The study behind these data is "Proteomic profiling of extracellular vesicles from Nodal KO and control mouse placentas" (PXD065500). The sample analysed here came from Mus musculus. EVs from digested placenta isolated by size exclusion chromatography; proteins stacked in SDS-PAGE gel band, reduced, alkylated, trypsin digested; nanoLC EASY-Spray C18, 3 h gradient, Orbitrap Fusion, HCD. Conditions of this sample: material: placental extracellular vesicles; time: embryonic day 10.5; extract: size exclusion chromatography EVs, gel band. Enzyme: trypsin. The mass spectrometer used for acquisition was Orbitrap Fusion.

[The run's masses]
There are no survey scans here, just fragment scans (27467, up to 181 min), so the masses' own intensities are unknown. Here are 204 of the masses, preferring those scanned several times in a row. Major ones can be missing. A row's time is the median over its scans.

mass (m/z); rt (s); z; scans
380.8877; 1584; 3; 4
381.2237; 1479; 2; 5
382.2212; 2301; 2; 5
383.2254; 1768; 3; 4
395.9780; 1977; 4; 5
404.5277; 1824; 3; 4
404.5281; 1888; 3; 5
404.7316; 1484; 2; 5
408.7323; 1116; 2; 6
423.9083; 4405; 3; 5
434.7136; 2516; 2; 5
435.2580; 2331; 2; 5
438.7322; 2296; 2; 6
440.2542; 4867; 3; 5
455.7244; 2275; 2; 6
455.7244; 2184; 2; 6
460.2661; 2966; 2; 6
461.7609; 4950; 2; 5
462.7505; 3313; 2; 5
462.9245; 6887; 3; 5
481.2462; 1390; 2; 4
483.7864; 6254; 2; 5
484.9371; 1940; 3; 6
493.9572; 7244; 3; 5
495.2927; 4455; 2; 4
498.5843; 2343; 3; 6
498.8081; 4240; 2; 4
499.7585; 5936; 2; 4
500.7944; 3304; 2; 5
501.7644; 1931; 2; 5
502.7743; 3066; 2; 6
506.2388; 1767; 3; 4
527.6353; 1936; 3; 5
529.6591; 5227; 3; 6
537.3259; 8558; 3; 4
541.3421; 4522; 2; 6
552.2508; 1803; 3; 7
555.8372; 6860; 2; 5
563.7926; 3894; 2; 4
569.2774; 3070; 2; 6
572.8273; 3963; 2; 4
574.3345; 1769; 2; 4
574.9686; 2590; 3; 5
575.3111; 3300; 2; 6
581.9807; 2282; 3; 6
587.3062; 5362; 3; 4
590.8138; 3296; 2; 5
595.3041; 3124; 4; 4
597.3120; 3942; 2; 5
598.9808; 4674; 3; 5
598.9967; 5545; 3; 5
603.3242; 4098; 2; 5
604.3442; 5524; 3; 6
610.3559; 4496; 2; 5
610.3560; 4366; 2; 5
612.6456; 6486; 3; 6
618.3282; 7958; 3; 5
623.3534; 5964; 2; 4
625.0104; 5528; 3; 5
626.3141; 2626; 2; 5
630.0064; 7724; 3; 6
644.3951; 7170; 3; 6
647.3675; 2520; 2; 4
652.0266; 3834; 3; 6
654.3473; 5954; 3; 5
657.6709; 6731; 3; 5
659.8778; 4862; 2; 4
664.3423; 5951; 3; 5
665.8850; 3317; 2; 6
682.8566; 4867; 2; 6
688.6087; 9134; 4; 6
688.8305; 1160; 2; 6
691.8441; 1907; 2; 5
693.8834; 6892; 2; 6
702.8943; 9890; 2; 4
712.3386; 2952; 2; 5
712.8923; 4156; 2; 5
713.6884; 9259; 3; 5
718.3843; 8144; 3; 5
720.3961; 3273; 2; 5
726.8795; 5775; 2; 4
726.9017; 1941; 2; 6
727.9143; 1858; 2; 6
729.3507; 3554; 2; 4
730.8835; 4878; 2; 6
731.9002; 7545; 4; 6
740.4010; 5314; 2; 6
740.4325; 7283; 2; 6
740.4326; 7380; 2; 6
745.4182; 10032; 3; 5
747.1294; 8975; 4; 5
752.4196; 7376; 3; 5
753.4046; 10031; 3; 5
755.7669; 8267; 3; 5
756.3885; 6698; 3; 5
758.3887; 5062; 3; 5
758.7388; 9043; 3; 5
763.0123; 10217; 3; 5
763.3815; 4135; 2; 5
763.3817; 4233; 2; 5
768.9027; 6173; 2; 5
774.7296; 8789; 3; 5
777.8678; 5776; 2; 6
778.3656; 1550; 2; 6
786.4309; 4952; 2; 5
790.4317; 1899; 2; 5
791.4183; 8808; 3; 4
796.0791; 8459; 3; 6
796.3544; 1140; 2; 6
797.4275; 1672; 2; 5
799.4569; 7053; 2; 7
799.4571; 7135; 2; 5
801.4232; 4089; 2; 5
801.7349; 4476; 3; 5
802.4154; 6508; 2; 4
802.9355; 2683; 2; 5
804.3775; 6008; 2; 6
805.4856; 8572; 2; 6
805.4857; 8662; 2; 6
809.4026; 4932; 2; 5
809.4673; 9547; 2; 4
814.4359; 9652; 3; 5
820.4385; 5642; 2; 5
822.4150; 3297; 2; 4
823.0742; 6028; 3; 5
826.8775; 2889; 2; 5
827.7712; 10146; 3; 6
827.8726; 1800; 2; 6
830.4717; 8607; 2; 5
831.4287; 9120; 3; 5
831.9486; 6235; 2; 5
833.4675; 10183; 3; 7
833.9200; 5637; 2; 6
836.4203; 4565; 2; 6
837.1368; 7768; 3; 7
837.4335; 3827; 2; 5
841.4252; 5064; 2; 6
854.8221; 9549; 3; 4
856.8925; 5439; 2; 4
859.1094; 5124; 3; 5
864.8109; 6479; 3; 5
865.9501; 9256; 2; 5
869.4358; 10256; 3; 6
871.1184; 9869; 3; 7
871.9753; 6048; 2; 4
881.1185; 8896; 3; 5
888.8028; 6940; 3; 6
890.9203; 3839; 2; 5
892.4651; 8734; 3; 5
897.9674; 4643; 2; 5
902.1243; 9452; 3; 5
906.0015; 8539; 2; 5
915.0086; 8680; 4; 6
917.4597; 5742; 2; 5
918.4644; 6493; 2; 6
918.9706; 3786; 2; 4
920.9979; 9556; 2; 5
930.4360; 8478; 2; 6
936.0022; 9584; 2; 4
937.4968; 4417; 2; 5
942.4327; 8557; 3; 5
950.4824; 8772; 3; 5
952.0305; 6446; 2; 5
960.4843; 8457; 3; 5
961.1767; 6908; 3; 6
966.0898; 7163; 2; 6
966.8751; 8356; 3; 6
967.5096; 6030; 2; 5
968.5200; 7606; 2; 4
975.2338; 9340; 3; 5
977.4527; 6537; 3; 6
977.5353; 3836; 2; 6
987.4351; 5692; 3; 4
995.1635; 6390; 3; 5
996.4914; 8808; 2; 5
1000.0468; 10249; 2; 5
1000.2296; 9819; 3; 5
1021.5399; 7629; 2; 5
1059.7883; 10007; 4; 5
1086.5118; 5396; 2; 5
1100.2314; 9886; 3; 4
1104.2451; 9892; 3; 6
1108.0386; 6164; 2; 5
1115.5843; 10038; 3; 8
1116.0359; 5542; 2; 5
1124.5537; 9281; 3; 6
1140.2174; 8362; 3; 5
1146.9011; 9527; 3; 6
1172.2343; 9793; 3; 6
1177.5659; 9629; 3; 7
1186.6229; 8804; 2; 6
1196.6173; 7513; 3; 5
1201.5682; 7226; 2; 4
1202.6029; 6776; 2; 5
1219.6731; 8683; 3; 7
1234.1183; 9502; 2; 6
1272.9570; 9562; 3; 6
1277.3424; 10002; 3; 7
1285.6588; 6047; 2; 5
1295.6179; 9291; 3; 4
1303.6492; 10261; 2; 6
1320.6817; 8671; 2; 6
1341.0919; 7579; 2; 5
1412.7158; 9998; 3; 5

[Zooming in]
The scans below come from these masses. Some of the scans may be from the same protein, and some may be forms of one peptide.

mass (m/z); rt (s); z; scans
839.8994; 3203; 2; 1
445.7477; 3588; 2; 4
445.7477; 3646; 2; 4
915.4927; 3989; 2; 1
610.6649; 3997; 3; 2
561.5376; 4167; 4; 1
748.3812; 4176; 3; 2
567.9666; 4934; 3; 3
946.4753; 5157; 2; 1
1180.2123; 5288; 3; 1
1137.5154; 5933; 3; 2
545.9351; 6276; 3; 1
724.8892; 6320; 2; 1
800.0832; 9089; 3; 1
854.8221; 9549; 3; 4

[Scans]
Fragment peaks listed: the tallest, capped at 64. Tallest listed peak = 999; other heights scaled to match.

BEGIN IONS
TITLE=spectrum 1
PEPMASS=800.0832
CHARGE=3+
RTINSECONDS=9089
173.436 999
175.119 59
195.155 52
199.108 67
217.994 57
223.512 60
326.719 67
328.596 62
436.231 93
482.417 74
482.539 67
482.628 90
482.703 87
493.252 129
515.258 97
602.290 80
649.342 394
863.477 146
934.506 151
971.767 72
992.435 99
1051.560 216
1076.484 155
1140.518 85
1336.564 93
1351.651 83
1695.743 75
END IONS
Top hit: FSSTSPFQNLEIIATLGVGGFGR, probability 90%
From: cGMP-dependent protein kinase 2 (Prkg2, Q61410)
Ion assignments:
175.119 → y(1)
436.231 → y(4)
493.252 → y(5)
649.342 → y(7)
863.477 → y(9)
934.506 → y(10)
1351.651 → b(12)

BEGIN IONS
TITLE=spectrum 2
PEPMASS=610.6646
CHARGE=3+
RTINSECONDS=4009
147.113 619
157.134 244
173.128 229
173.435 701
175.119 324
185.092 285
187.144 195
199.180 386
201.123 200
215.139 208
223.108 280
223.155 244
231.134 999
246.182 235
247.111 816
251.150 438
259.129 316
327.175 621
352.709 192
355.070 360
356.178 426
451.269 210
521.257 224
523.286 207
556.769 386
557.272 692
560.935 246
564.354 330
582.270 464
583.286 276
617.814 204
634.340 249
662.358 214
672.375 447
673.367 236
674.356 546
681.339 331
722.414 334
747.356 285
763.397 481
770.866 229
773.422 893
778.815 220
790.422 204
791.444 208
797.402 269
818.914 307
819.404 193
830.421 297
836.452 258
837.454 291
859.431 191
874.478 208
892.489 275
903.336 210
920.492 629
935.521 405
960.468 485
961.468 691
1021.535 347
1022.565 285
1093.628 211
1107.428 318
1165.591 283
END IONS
Top hit: HLVTLTGSTFTFSYKK, probability 99%
From: 3 beta-hydroxysteroid dehydrogenase/Delta 5-->4-isomerase type 6 (Hsd3b6, O35469)
Ion assignments:
147.113 → y(1)
223.155 → a(2)
251.150 → b(2)
352.709 → b(7)-H2O^2
451.269 → b(4)
564.354 → b(5)
672.375 → y(5)
673.367 → y(5)+i
722.414 → b(7)
773.422 → y(6)
790.422 → y(14)^2
791.444 → b(8)-H2O
892.489 → b(9)-H2O
920.492 → y(7)
1021.535 → y(8)
1165.591 → y(10)

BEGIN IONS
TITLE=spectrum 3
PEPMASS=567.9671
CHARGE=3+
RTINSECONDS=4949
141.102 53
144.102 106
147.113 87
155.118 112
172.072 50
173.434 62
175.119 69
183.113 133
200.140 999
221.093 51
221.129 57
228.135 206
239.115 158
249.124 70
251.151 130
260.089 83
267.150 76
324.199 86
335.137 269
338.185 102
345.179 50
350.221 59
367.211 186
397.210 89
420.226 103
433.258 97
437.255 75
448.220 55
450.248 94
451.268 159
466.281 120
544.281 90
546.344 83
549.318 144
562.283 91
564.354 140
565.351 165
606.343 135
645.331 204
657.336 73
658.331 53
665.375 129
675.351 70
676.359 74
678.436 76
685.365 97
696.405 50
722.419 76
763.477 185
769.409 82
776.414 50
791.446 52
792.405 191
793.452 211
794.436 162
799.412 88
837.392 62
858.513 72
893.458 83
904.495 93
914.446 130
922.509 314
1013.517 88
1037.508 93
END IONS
Against scan 2, the neutral mass is about 128.09 Da lighter. Recurring here: that scan's b(2), b(4), b(5), b(7) and y(1). Shifted by that mass: scan 2's y(5) to 544.281 (y(4) here), y(6) to 645.331 (y(5) here), y(7) to 792.405 (y(6) here), y(8) to 893.458 (y(7) here), y(10) to 1037.508 (y(9) here).
Top hit: HLVTLTGSTFTFSYK, probability 99%
From: 3 beta-hydroxysteroid dehydrogenase/Delta 5-->4-isomerase type 6 (Hsd3b6, O35469)
Ion assignments:
147.113 → y(1)
251.151 → b(2)
324.199 → b(6)-H2O^2
350.221 → b(3)
397.210 → y(3)
433.258 → b(4)-H2O
451.268 → b(4)
544.281 → y(4)
546.344 → b(5)-H2O
562.283 → precursor-NH3^3
564.354 → b(5)
645.331 → y(5)
722.419 → b(7)
769.409 → b(14)-H2O^2
791.446 → b(8)-H2O
792.405 → y(6)
893.458 → y(7)
1037.508 → y(9)

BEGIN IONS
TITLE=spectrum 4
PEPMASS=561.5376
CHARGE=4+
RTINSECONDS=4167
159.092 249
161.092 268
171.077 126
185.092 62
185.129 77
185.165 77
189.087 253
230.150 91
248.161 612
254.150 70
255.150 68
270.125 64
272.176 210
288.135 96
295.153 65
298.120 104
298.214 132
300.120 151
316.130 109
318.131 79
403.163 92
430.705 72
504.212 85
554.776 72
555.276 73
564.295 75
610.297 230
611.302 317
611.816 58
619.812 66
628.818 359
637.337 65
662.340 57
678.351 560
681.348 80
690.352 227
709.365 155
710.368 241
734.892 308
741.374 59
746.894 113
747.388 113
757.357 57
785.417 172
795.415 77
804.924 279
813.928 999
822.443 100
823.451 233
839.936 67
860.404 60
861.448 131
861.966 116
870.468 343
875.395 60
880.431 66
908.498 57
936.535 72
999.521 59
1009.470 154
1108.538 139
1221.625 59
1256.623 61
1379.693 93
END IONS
Top hit: TSEWIGTLVEQHRETLDTK, probability 99%
From: 3 beta-hydroxysteroid dehydrogenase/Delta 5-->4-isomerase type 6 (Hsd3b6, O35469) (or a close relative)
Ion assignments:
159.092 → imm. W
161.092 → a(2)
171.077 → b(2)-H2O
189.087 → b(2)
230.150 → y(2)-H2O
248.161 → y(2)
288.135 → internal EW-CO
298.120 → internal EW-H2O
300.120 → b(3)-H2O
316.130 → internal EW
318.131 → b(3)
403.163 → internal SEW
504.212 → b(4)
564.295 → y(9)^2
619.812 → y(10)-H2O^2
628.818 → y(10)^2
678.351 → y(11)^2
734.892 → y(12)^2
757.357 → b(7)-H2O
785.417 → y(13)^2
804.924 → y(14)-H2O^2
813.928 → y(14)^2
870.468 → y(15)^2
999.521 → y(8)
1256.623 → y(10)

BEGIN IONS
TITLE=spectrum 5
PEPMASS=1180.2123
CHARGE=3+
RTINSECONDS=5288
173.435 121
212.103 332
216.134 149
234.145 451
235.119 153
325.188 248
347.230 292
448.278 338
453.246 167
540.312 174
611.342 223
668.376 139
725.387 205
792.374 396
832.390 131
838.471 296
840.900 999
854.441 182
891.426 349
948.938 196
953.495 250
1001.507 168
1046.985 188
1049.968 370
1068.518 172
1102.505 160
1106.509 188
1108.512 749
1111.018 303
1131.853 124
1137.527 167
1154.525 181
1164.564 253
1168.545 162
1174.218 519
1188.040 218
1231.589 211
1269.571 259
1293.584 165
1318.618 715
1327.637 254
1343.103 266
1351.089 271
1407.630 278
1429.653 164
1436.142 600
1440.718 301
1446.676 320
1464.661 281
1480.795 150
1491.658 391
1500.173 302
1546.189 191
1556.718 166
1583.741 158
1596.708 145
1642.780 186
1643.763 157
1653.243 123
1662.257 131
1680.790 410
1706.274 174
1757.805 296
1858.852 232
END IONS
Top hit: KSPNIQGEFYYISDDTPHQSYDDLNYTLSK, probability 99%
From: 3 beta-hydroxysteroid dehydrogenase/Delta 5-->4-isomerase type 6 (Hsd3b6, O35469) (or a close relative)
Ion assignments:
212.103 → internal PN
216.134 → b(2)
234.145 → y(2)
235.119 → internal PH
325.188 → internal PNI
347.230 → y(3)
448.278 → y(4)
453.246 → internal PNIQ
540.312 → b(5)
611.342 → y(5)
668.376 → b(6)
725.387 → b(7)
792.374 → y(13)^2
832.390 → y(14)-NH3^2
838.471 → y(7)
840.900 → y(14)^2
854.441 → b(8)
891.426 → y(15)^2
948.938 → y(16)^2
953.495 → y(8)
1001.507 → b(9)
1046.985 → b(18)^2
1049.968 → y(18)^2
1068.518 → y(9)
1102.505 → b(19)-NH3^2
1106.509 → y(19)^2
1108.512 → y(28)^3
1111.018 → b(19)^2
1137.527 → y(29)^3
1154.525 → b(20)^2
1164.564 → b(10)
1174.218 → precursor-H2O^3
1188.040 → y(20)^2
1231.589 → y(10)
1269.571 → y(21)^2
1293.584 → b(22)^2
1318.618 → y(11)
1327.637 → b(11)
1343.103 → y(22)^2
1351.089 → b(23)^2
1407.630 → b(24)^2
1429.653 → y(12)-NH3
1436.142 → y(24)^2
1440.718 → b(12)
1446.676 → y(12)
1464.661 → b(25)^2
1491.658 → y(25)-NH3^2
1500.173 → y(25)^2
1546.189 → b(26)^2
1556.718 → y(26)^2
1583.741 → y(13)
1596.708 → b(27)^2
1642.780 → b(14)
1643.763 → b(14)+i
1653.243 → b(28)^2
1662.257 → y(28)^2
1680.790 → y(14)
1757.805 → b(15)
1858.852 → b(16)

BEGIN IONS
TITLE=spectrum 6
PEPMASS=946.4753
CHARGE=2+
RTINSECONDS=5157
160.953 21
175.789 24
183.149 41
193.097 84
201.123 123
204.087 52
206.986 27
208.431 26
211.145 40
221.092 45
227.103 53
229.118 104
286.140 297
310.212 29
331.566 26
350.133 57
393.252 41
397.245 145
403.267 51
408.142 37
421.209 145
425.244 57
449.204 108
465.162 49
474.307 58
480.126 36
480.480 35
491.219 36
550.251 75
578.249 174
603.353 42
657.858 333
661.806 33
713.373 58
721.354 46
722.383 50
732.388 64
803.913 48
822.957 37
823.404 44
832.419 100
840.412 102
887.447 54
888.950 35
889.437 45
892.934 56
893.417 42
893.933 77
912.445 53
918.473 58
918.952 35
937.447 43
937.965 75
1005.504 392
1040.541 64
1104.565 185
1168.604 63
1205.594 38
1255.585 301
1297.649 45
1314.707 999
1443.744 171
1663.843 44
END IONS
Top hit: DLGYEPLVSWEEAKQK, probability 99%
From: 3 beta-hydroxysteroid dehydrogenase/Delta 5-->4-isomerase type 6 (Hsd3b6, O35469) (or a close relative)
Ion assignments:
183.149 → internal PL-CO
193.097 → internal GY-CO
201.123 → a(2)
211.145 → internal PL
221.092 → internal GY
227.103 → internal EP
229.118 → b(2)
286.140 → b(3)
310.212 → internal PLV
350.133 → internal GYE
397.245 → internal PLVS
403.267 → y(3)
421.209 → a(4)
449.204 → b(4)
474.307 → y(4)
550.251 → a(5)
578.249 → b(5)
603.353 → y(5)
657.858 → y(11)^2
713.373 → y(12)-H2O^2
722.383 → y(12)^2
732.388 → y(6)
803.913 → y(13)^2
823.404 → y(14)-H2O^2
832.419 → y(14)^2
887.447 → b(8)
888.950 → y(15)^2
889.437 → y(15)^2+i
918.473 → y(7)
937.965 → precursor-NH3^2
1005.504 → y(8)
1104.565 → y(9)
1314.707 → y(11)
1443.744 → y(12)
1663.843 → y(14)

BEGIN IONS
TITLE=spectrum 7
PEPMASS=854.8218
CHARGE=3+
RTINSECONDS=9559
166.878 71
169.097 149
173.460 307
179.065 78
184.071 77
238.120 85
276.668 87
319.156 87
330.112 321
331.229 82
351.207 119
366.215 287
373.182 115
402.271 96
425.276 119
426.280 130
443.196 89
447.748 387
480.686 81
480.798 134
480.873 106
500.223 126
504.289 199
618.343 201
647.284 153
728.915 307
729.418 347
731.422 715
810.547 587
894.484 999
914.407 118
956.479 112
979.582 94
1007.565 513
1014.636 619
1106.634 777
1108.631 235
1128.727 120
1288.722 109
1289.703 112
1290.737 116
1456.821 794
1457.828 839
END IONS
Top hit: HAQPALLYLVPAC[+58.0055]IGFPVLVALAK, probability 90%
From: Signal peptide peptidase (Hm13, Q9D8V0)
Ion assignments:
169.097 → internal PA
319.156 → b(3)-H2O
330.112 → internal PAC[+58.0055]
331.229 → y(3)
366.215 → b(7)^2
402.271 → y(4)
443.196 → internal PAC[+58.0055]I
447.748 → b(8)^2
500.223 → internal PAC[+58.0055]IG
504.289 → b(9)^2
618.343 → b(6)
647.284 → internal PAC[+58.0055]IGF
728.915 → y(14)^2
729.418 → y(14)^2+i
731.422 → b(7)
810.547 → y(8)
894.484 → b(8)
979.582 → a(9)
1007.565 → b(9)
1014.636 → y(10)
1106.634 → b(10)
1288.722 → y(12)
1456.821 → y(14)
1457.828 → y(14)+i

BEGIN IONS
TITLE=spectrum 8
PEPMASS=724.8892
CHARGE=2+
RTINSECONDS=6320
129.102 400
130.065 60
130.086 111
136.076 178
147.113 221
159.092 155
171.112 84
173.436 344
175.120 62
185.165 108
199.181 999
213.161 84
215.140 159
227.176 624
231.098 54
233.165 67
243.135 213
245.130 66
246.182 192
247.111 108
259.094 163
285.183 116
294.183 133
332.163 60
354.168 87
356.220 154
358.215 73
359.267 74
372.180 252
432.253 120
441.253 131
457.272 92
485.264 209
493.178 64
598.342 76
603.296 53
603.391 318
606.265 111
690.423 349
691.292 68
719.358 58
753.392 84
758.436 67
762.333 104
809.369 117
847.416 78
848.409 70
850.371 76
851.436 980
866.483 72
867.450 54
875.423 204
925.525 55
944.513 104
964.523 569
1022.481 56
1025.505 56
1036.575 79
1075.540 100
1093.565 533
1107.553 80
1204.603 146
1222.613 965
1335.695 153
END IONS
Top hit: ILEELC[+58.0055]SPFIVK, probability 90%
From: cGMP-dependent protein kinase 2 (Prkg2, Q61410)
Ion assignments:
129.102 → y(1)-H2O
130.086 → y(1)-NH3
147.113 → y(1)
185.165 → internal IV-CO
199.181 → a(2)
213.161 → internal IV
215.140 → internal LE-CO
227.176 → b(2)
231.098 → internal EE-CO
243.135 → internal LE
245.130 → internal PF
246.182 → y(2)
259.094 → internal EE
332.163 → internal SPF
354.168 → internal LEE-H2O
356.220 → b(3)
358.215 → internal PFI
359.267 → y(3)
372.180 → internal LEE
457.272 → a(4)
485.264 → b(4)
493.178 → internal C[+58.0055]SPF
598.342 → b(5)
603.296 → y(10)-NH3^2
603.391 → y(5)
690.423 → y(6)
851.436 → y(7)
964.523 → y(8)
1093.565 → y(9)
1204.603 → y(10)-H2O
1222.613 → y(10)
1335.695 → y(11)

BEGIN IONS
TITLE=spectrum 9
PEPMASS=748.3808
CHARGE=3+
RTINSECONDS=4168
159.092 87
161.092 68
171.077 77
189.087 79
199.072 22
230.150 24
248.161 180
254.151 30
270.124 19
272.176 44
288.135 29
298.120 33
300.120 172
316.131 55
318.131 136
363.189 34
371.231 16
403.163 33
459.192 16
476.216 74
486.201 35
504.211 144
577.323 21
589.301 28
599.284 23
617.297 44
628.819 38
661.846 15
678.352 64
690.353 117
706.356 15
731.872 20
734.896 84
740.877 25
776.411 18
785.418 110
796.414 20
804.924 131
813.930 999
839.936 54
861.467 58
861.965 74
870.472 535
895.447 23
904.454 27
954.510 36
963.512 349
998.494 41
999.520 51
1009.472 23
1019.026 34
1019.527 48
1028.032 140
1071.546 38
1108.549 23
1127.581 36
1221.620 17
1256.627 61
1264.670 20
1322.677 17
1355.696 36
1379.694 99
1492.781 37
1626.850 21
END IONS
The same neutral mass as scan 4, in a different charge state and at about the same time. Shared peaks include that scan's y(8), y(10), y(10)^2, y(11)^2, y(12)^2, y(13)^2, y(14)^2 and y(15)^2.
Top hit: TSEWIGTLVEQHRETLDTK, probability 99%
From: 3 beta-hydroxysteroid dehydrogenase/Delta 5-->4-isomerase type 6 (Hsd3b6, O35469) (or a close relative)
Ion assignments:
159.092 → imm. W
161.092 → a(2)
171.077 → b(2)-H2O
189.087 → b(2)
230.150 → y(2)-H2O
248.161 → y(2)
288.135 → internal EW-CO
298.120 → internal EW-H2O
300.120 → b(3)-H2O
316.131 → internal EW
318.131 → b(3)
363.189 → y(3)
371.231 → internal GTLV
403.163 → internal SEW
476.216 → a(4)
486.201 → b(4)-H2O
504.211 → b(4)
577.323 → y(5)
589.301 → a(5)
599.284 → b(5)-H2O
617.297 → b(5)
628.819 → y(10)^2
678.352 → y(11)^2
734.896 → y(12)^2
776.411 → y(13)-H2O^2
785.418 → y(13)^2
804.924 → y(14)-H2O^2
813.930 → y(14)^2
861.467 → y(15)-H2O^2
861.965 → y(15)-NH3^2
870.472 → y(15)^2
954.510 → y(16)-H2O^2
963.512 → y(16)^2
998.494 → b(17)^2
999.520 → y(8)
1019.026 → y(17)-H2O^2
1019.527 → y(17)-NH3^2
1028.032 → y(17)^2
1071.546 → y(18)^2
1127.581 → y(9)
1256.627 → y(10)
1355.696 → y(11)
1626.850 → y(14)

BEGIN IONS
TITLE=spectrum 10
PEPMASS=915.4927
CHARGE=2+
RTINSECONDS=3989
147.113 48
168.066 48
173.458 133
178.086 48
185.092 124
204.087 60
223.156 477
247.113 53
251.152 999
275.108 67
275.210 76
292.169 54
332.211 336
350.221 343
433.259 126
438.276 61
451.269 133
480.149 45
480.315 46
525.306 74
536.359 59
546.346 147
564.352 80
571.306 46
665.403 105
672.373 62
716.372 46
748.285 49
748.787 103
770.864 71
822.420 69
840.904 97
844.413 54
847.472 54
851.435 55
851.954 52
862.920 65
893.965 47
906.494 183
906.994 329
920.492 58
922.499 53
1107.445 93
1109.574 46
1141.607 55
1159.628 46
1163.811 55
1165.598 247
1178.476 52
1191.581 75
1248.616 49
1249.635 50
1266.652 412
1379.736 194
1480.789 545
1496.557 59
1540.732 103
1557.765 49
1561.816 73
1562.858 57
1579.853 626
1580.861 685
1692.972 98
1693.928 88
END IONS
The same neutral mass as scan 2, in a different charge state and at about the same time. Shared peaks include scan 2's b(2), b(4), b(5), y(1), y(5), y(7) and y(10).
Top hit: HLVTLTGSTFTFSYKK, probability 99%
From: 3 beta-hydroxysteroid dehydrogenase/Delta 5-->4-isomerase type 6 (Hsd3b6, O35469)
Ion assignments:
147.113 → y(1)
223.156 → a(2)
251.152 → b(2)
275.210 → y(2)
292.169 → internal YK
332.211 → b(3)-H2O
350.221 → b(3)
433.259 → b(4)-H2O
438.276 → y(3)
451.269 → b(4)
525.306 → y(4)
536.359 → a(5)
546.346 → b(5)-H2O
564.352 → b(5)
665.403 → b(6)
672.373 → y(5)
906.494 → precursor-H2O^2
906.994 → precursor-NH3^2
920.492 → y(7)
1165.598 → y(10)
1248.616 → y(11)-H2O
1249.635 → y(11)-NH3
1266.652 → y(11)
1379.736 → y(12)
1480.789 → y(13)
1561.816 → y(14)-H2O
1579.853 → y(14)
1580.861 → y(14)+i

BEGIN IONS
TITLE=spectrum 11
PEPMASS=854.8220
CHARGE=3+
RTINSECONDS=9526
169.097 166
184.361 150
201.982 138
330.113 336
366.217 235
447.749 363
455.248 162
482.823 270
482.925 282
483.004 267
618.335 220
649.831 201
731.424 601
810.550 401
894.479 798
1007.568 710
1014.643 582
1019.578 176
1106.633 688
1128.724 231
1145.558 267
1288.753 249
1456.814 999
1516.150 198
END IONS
Same precursor as scan 7. Recurring here: that scan's b(7)^2, b(8), b(8)^2, b(9), b(10), y(8), y(10) and y(14).
Top hit: HAQPALLYLVPAC[+58.0055]IGFPVLVALAK, probability 90%
From: Signal peptide peptidase (Hm13, Q9D8V0)
Ion assignments:
169.097 → internal PA
330.113 → internal PAC[+58.0055]
366.217 → b(7)^2
447.749 → b(8)^2
618.335 → b(6)
731.424 → b(7)
810.550 → y(8)
894.479 → b(8)
1007.568 → b(9)
1014.643 → y(10)
1106.633 → b(10)
1288.753 → y(12)
1456.814 → y(14)

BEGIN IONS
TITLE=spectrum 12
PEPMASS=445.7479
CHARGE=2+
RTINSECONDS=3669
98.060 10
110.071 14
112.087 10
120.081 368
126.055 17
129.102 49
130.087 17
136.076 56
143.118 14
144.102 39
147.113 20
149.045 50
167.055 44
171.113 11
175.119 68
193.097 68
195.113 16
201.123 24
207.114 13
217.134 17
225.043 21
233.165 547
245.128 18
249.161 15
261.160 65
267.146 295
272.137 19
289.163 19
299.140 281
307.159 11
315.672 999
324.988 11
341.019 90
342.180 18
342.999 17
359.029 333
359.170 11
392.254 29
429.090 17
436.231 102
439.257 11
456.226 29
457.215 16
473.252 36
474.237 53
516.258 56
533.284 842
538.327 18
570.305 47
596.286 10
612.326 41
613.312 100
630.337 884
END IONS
Top hit: FIPPFNR, probability 99%
From: 3 beta-hydroxysteroid dehydrogenase/Delta 5-->4-isomerase type 6 (Hsd3b6, O35469)
Ion assignments:
112.087 → imm. R-NH3
120.081 → imm. F
175.119 → y(1)
195.113 → internal PP
217.134 → internal PF-CO
233.165 → a(2)
245.128 → internal PF
261.160 → b(2)
267.146 → y(4)^2
272.137 → y(2)-NH3
289.163 → y(2)
307.159 → y(5)-NH3^2
315.672 → y(5)^2
342.180 → internal PPF
359.170 → internal PFN
436.231 → y(3)
456.226 → internal PPFN
516.258 → y(4)-NH3
533.284 → y(4)
613.312 → y(5)-NH3
630.337 → y(5)

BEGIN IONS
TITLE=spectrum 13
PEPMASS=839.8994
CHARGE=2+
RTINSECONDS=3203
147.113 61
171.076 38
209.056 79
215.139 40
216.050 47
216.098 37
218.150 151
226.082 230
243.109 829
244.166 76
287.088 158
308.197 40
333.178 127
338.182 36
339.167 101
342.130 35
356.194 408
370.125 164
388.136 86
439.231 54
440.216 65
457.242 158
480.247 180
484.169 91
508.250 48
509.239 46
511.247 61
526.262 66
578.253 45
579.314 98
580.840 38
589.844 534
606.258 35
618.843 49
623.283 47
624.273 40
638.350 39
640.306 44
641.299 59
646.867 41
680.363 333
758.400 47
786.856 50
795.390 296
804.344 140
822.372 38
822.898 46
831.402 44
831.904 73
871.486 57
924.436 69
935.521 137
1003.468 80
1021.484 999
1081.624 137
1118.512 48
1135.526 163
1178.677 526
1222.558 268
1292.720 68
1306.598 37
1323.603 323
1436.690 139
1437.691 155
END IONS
Top hit: LEEASGATSAQIEMNK, probability 60%
From: Myosin, heavy polypeptide 13, skeletal muscle (Myh13, B1AR69), if the peptide is right
Ion assignments:
147.113 → y(1)
215.139 → a(2)
511.247 → y(9)^2
640.306 → b(7)-H2O
831.402 → precursor-NH3^2
831.904 → precursor-NH3^2+i
1003.468 → y(9)-H2O
1021.484 → y(9)
1436.690 → y(14)
1437.691 → y(14)+i

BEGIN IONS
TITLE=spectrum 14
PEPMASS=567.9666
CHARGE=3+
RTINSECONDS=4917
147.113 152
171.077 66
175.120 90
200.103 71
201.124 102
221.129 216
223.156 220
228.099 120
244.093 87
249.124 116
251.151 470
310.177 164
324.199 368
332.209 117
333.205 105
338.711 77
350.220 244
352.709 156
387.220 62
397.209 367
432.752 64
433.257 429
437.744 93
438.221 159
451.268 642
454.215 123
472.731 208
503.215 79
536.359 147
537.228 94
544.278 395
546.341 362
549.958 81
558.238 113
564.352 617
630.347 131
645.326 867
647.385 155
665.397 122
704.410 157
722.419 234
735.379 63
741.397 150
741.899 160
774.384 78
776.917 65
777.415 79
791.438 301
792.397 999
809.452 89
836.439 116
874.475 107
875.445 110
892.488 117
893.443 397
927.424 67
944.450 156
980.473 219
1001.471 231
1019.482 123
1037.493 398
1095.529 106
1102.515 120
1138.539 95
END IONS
Same precursor as scan 3. Shared peaks include that scan's b(7), y(1), y(3), y(4), y(5), y(6), y(7) and y(9).
Top hit: HLVTLTGSTFTFSYK, probability 99%
From: 3 beta-hydroxysteroid dehydrogenase/Delta 5-->4-isomerase type 6 (Hsd3b6, O35469)
Ion assignments:
147.113 → y(1)
201.124 → internal VT
221.129 → internal TF-CO
223.156 → a(2)
249.124 → internal TF
251.151 → b(2)
310.177 → y(2)
324.199 → b(6)-H2O^2
332.209 → b(3)-H2O
333.205 → b(6)^2
350.220 → b(3)
352.709 → b(7)-H2O^2
397.209 → y(3)
433.257 → b(4)-H2O
438.221 → y(7)-H2O^2
451.268 → b(4)
536.359 → a(5)
544.278 → y(4)
546.341 → b(5)-H2O
564.352 → b(5)
645.326 → y(5)
647.385 → b(6)-H2O
665.397 → b(6)
704.410 → b(7)-H2O
722.419 → b(7)
774.384 → y(6)-H2O
791.438 → b(8)-H2O
792.397 → y(6)
809.452 → b(8)
892.488 → b(9)-H2O
893.443 → y(7)
980.473 → y(8)
1019.482 → y(9)-H2O
1037.493 → y(9)
1138.539 → y(10)

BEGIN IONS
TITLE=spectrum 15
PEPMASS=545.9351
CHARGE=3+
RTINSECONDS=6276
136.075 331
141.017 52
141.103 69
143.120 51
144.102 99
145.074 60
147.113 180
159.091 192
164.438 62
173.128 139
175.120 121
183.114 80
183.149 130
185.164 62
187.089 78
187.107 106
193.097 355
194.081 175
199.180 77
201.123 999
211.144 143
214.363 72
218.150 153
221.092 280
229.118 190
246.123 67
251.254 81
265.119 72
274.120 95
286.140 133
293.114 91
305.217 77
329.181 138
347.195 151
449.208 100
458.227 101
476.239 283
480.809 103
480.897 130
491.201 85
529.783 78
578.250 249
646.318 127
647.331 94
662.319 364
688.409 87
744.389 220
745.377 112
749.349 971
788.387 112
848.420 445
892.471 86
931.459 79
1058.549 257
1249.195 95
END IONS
Against scan 6, the neutral mass is about 256.15 Da lighter. Shared peaks include that scan's b(2), b(3), b(4) and b(5). Shifted by that mass: that scan's y(3) to 147.113 (y(1) here), y(4) to 218.150 (y(2) here), y(5) to 347.195 (y(3) here), y(6) to 476.239 (y(4) here), y(7) to 662.319 (y(5) here).
Top hit: DLGYEPLVSWEEAK, probability 99%
From: 3 beta-hydroxysteroid dehydrogenase/Delta 5-->4-isomerase type 6 (Hsd3b6, O35469) (or a close relative)
Ion assignments:
136.075 → imm. Y
147.113 → y(1)
159.091 → imm. W
183.149 → internal PL-CO
187.107 → internal VS
193.097 → internal GY-CO
201.123 → a(2)
211.144 → internal PL
218.150 → y(2)
221.092 → internal GY
229.118 → b(2)
246.123 → internal SW-CO
265.119 → internal YE-CO
274.120 → internal SW
286.140 → b(3)
293.114 → internal YE
329.181 → y(3)-H2O
347.195 → y(3)
449.208 → b(4)
458.227 → y(4)-H2O
476.239 → y(4)
529.783 → y(9)^2
578.250 → b(5)
662.319 → y(5)
749.349 → y(6)
788.387 → b(7)
848.420 → y(7)
1058.549 → y(9)

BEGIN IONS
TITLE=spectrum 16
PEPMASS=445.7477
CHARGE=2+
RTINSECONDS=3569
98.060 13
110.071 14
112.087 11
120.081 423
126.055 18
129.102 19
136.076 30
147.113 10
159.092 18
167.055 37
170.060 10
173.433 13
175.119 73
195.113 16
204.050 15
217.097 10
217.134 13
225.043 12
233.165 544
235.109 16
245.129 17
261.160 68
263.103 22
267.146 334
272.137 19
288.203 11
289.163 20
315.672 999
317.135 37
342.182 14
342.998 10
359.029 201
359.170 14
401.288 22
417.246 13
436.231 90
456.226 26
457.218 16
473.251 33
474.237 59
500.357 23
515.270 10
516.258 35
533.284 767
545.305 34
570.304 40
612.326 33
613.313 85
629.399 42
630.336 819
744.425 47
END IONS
Same precursor as scan 12, but 2 min earlier. The peaks in common include that scan's b(2), y(1), y(2), y(3), y(4), y(4)^2, y(5) and y(5)^2.
Top hit: FIPPFNR, probability 99%
From: 3 beta-hydroxysteroid dehydrogenase/Delta 5-->4-isomerase type 6 (Hsd3b6, O35469)
Ion assignments:
112.087 → imm. R-NH3
120.081 → imm. F
175.119 → y(1)
195.113 → internal PP
217.134 → internal PF-CO
233.165 → a(2)
245.129 → internal PF
261.160 → b(2)
267.146 → y(4)^2
272.137 → y(2)-NH3
289.163 → y(2)
315.672 → y(5)^2
342.182 → internal PPF
359.170 → internal PFN
436.231 → y(3)
456.226 → internal PPFN
515.270 → y(4)-H2O
516.258 → y(4)-NH3
533.284 → y(4)
613.313 → y(5)-NH3
630.336 → y(5)

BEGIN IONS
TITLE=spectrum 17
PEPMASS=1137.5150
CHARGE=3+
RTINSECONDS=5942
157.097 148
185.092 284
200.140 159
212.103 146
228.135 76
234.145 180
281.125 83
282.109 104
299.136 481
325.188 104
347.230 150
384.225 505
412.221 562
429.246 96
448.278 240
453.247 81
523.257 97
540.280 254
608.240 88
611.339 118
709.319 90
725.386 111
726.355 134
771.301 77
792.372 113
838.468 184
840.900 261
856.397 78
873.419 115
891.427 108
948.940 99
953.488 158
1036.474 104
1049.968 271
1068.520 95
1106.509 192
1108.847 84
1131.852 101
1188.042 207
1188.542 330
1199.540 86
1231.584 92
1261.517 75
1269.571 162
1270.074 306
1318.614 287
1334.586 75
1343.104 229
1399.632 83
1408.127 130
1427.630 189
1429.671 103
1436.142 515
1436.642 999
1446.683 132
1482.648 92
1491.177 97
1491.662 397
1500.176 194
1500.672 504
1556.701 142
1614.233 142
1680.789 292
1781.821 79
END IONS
Relative to scan 5, the neutral mass is about 128.09 Da lighter. The peaks in common include scan 5's y(18)^2, y(19)^2, y(20)^2, y(21)^2, y(22)^2, y(24)^2, y(25)^2 and y(26)^2. Moved by the same mass: scan 5's b(5) to 412.221 (b(4) here), b(6) to 540.280 (b(5) here), b(9) to 873.419 (b(8) here), b(10) to 1036.474 (b(9) here), b(11) to 1199.540 (b(10) here).
Top hit: SPNIQGEFYYISDDTPHQSYDDLNYTLSK, probability 99%
From: 3 beta-hydroxysteroid dehydrogenase/Delta 5-->4-isomerase type 6 (Hsd3b6, O35469) (or a close relative)
Ion assignments:
157.097 → a(2)
185.092 → b(2)
200.140 → internal NI-CO
212.103 → internal PN
228.135 → internal NI
234.145 → y(2)
281.125 → b(3)-H2O
282.109 → b(3)-NH3
299.136 → b(3)
325.188 → internal PNI
347.230 → y(3)
384.225 → a(4)
412.221 → b(4)
448.278 → y(4)
453.247 → internal PNIQ
523.257 → b(5)-NH3
540.280 → b(5)
611.339 → y(5)
709.319 → b(7)-NH3
725.386 → y(6)
792.372 → y(13)^2
838.468 → y(7)
840.900 → y(14)^2
856.397 → b(8)-NH3
873.419 → b(8)
891.427 → y(15)^2
948.940 → y(16)^2
953.488 → y(8)
1036.474 → b(9)
1049.968 → y(18)^2
1068.520 → y(9)
1106.509 → y(19)^2
1131.852 → precursor-NH3^3
1188.042 → y(20)^2
1188.542 → y(20)^2+i
1199.540 → b(10)
1231.584 → y(10)
1269.571 → y(21)^2
1270.074 → y(21)^2+i
1318.614 → y(11)
1334.586 → b(23)-H2O^2
1343.104 → y(22)^2
1427.630 → y(24)-NH3^2
1429.671 → y(12)-NH3
1436.142 → y(24)^2
1436.642 → y(24)^2+i
1446.683 → y(12)
1491.177 → y(25)-H2O^2
1491.662 → y(25)-NH3^2
1500.176 → y(25)^2
1500.672 → y(25)^2+i
1556.701 → y(26)^2
1680.789 → y(14)
1781.821 → y(15)

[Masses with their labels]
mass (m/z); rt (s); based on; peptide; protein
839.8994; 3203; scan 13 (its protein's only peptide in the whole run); LEEASGATSAQIEMNK (uncertain); Myh13, if the peptide is right (rests on one peptide)
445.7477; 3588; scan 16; FIPPFNR; Hsd3b6
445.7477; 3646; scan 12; FIPPFNR; Hsd3b6
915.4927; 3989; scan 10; HLVTLTGSTFTFSYKK; Hsd3b6
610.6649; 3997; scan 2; HLVTLTGSTFTFSYKK; Hsd3b6
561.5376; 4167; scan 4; TSEWIGTLVEQHRETLDTK; Hsd3b6 (or a close relative)
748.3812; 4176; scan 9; TSEWIGTLVEQHRETLDTK; Hsd3b6 (or a close relative)
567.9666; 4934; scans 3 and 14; HLVTLTGSTFTFSYK; Hsd3b6
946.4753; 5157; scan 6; DLGYEPLVSWEEAKQK; Hsd3b6 (or a close relative)
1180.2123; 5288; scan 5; KSPNIQGEFYYISDDTPHQSYDDLNYTLSK; Hsd3b6 (or a close relative)
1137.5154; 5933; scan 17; SPNIQGEFYYISDDTPHQSYDDLNYTLSK; Hsd3b6 (or a close relative)
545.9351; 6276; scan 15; DLGYEPLVSWEEAK; Hsd3b6 (or a close relative)
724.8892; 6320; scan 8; ILEELC[+58.0055]SPFIVK; Prkg2
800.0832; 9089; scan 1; FSSTSPFQNLEIIATLGVGGFGR; Prkg2
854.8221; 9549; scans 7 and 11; HAQPALLYLVPAC[+58.0055]IGFPVLVALAK; Hm13

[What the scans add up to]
- Scans 1 and 8: 2 peptides of cGMP-dependent protein kinase 2 (Prkg2, Q61410). These scans cover residues 444-466 and 504-515 of its 762 residues.
- Scans 2, 3, 4, 5, 6, 9, 10, 12, 14, 15, 16 and 17: 8 peptides of 3 beta-hydroxysteroid dehydrogenase/Delta 5-->4-isomerase type 6 (Hsd3b6, O35469). These scans cover residues 245-274, 311-333 and 337-371 of its 373 residues. 5 of the peptides could also come from a close relative.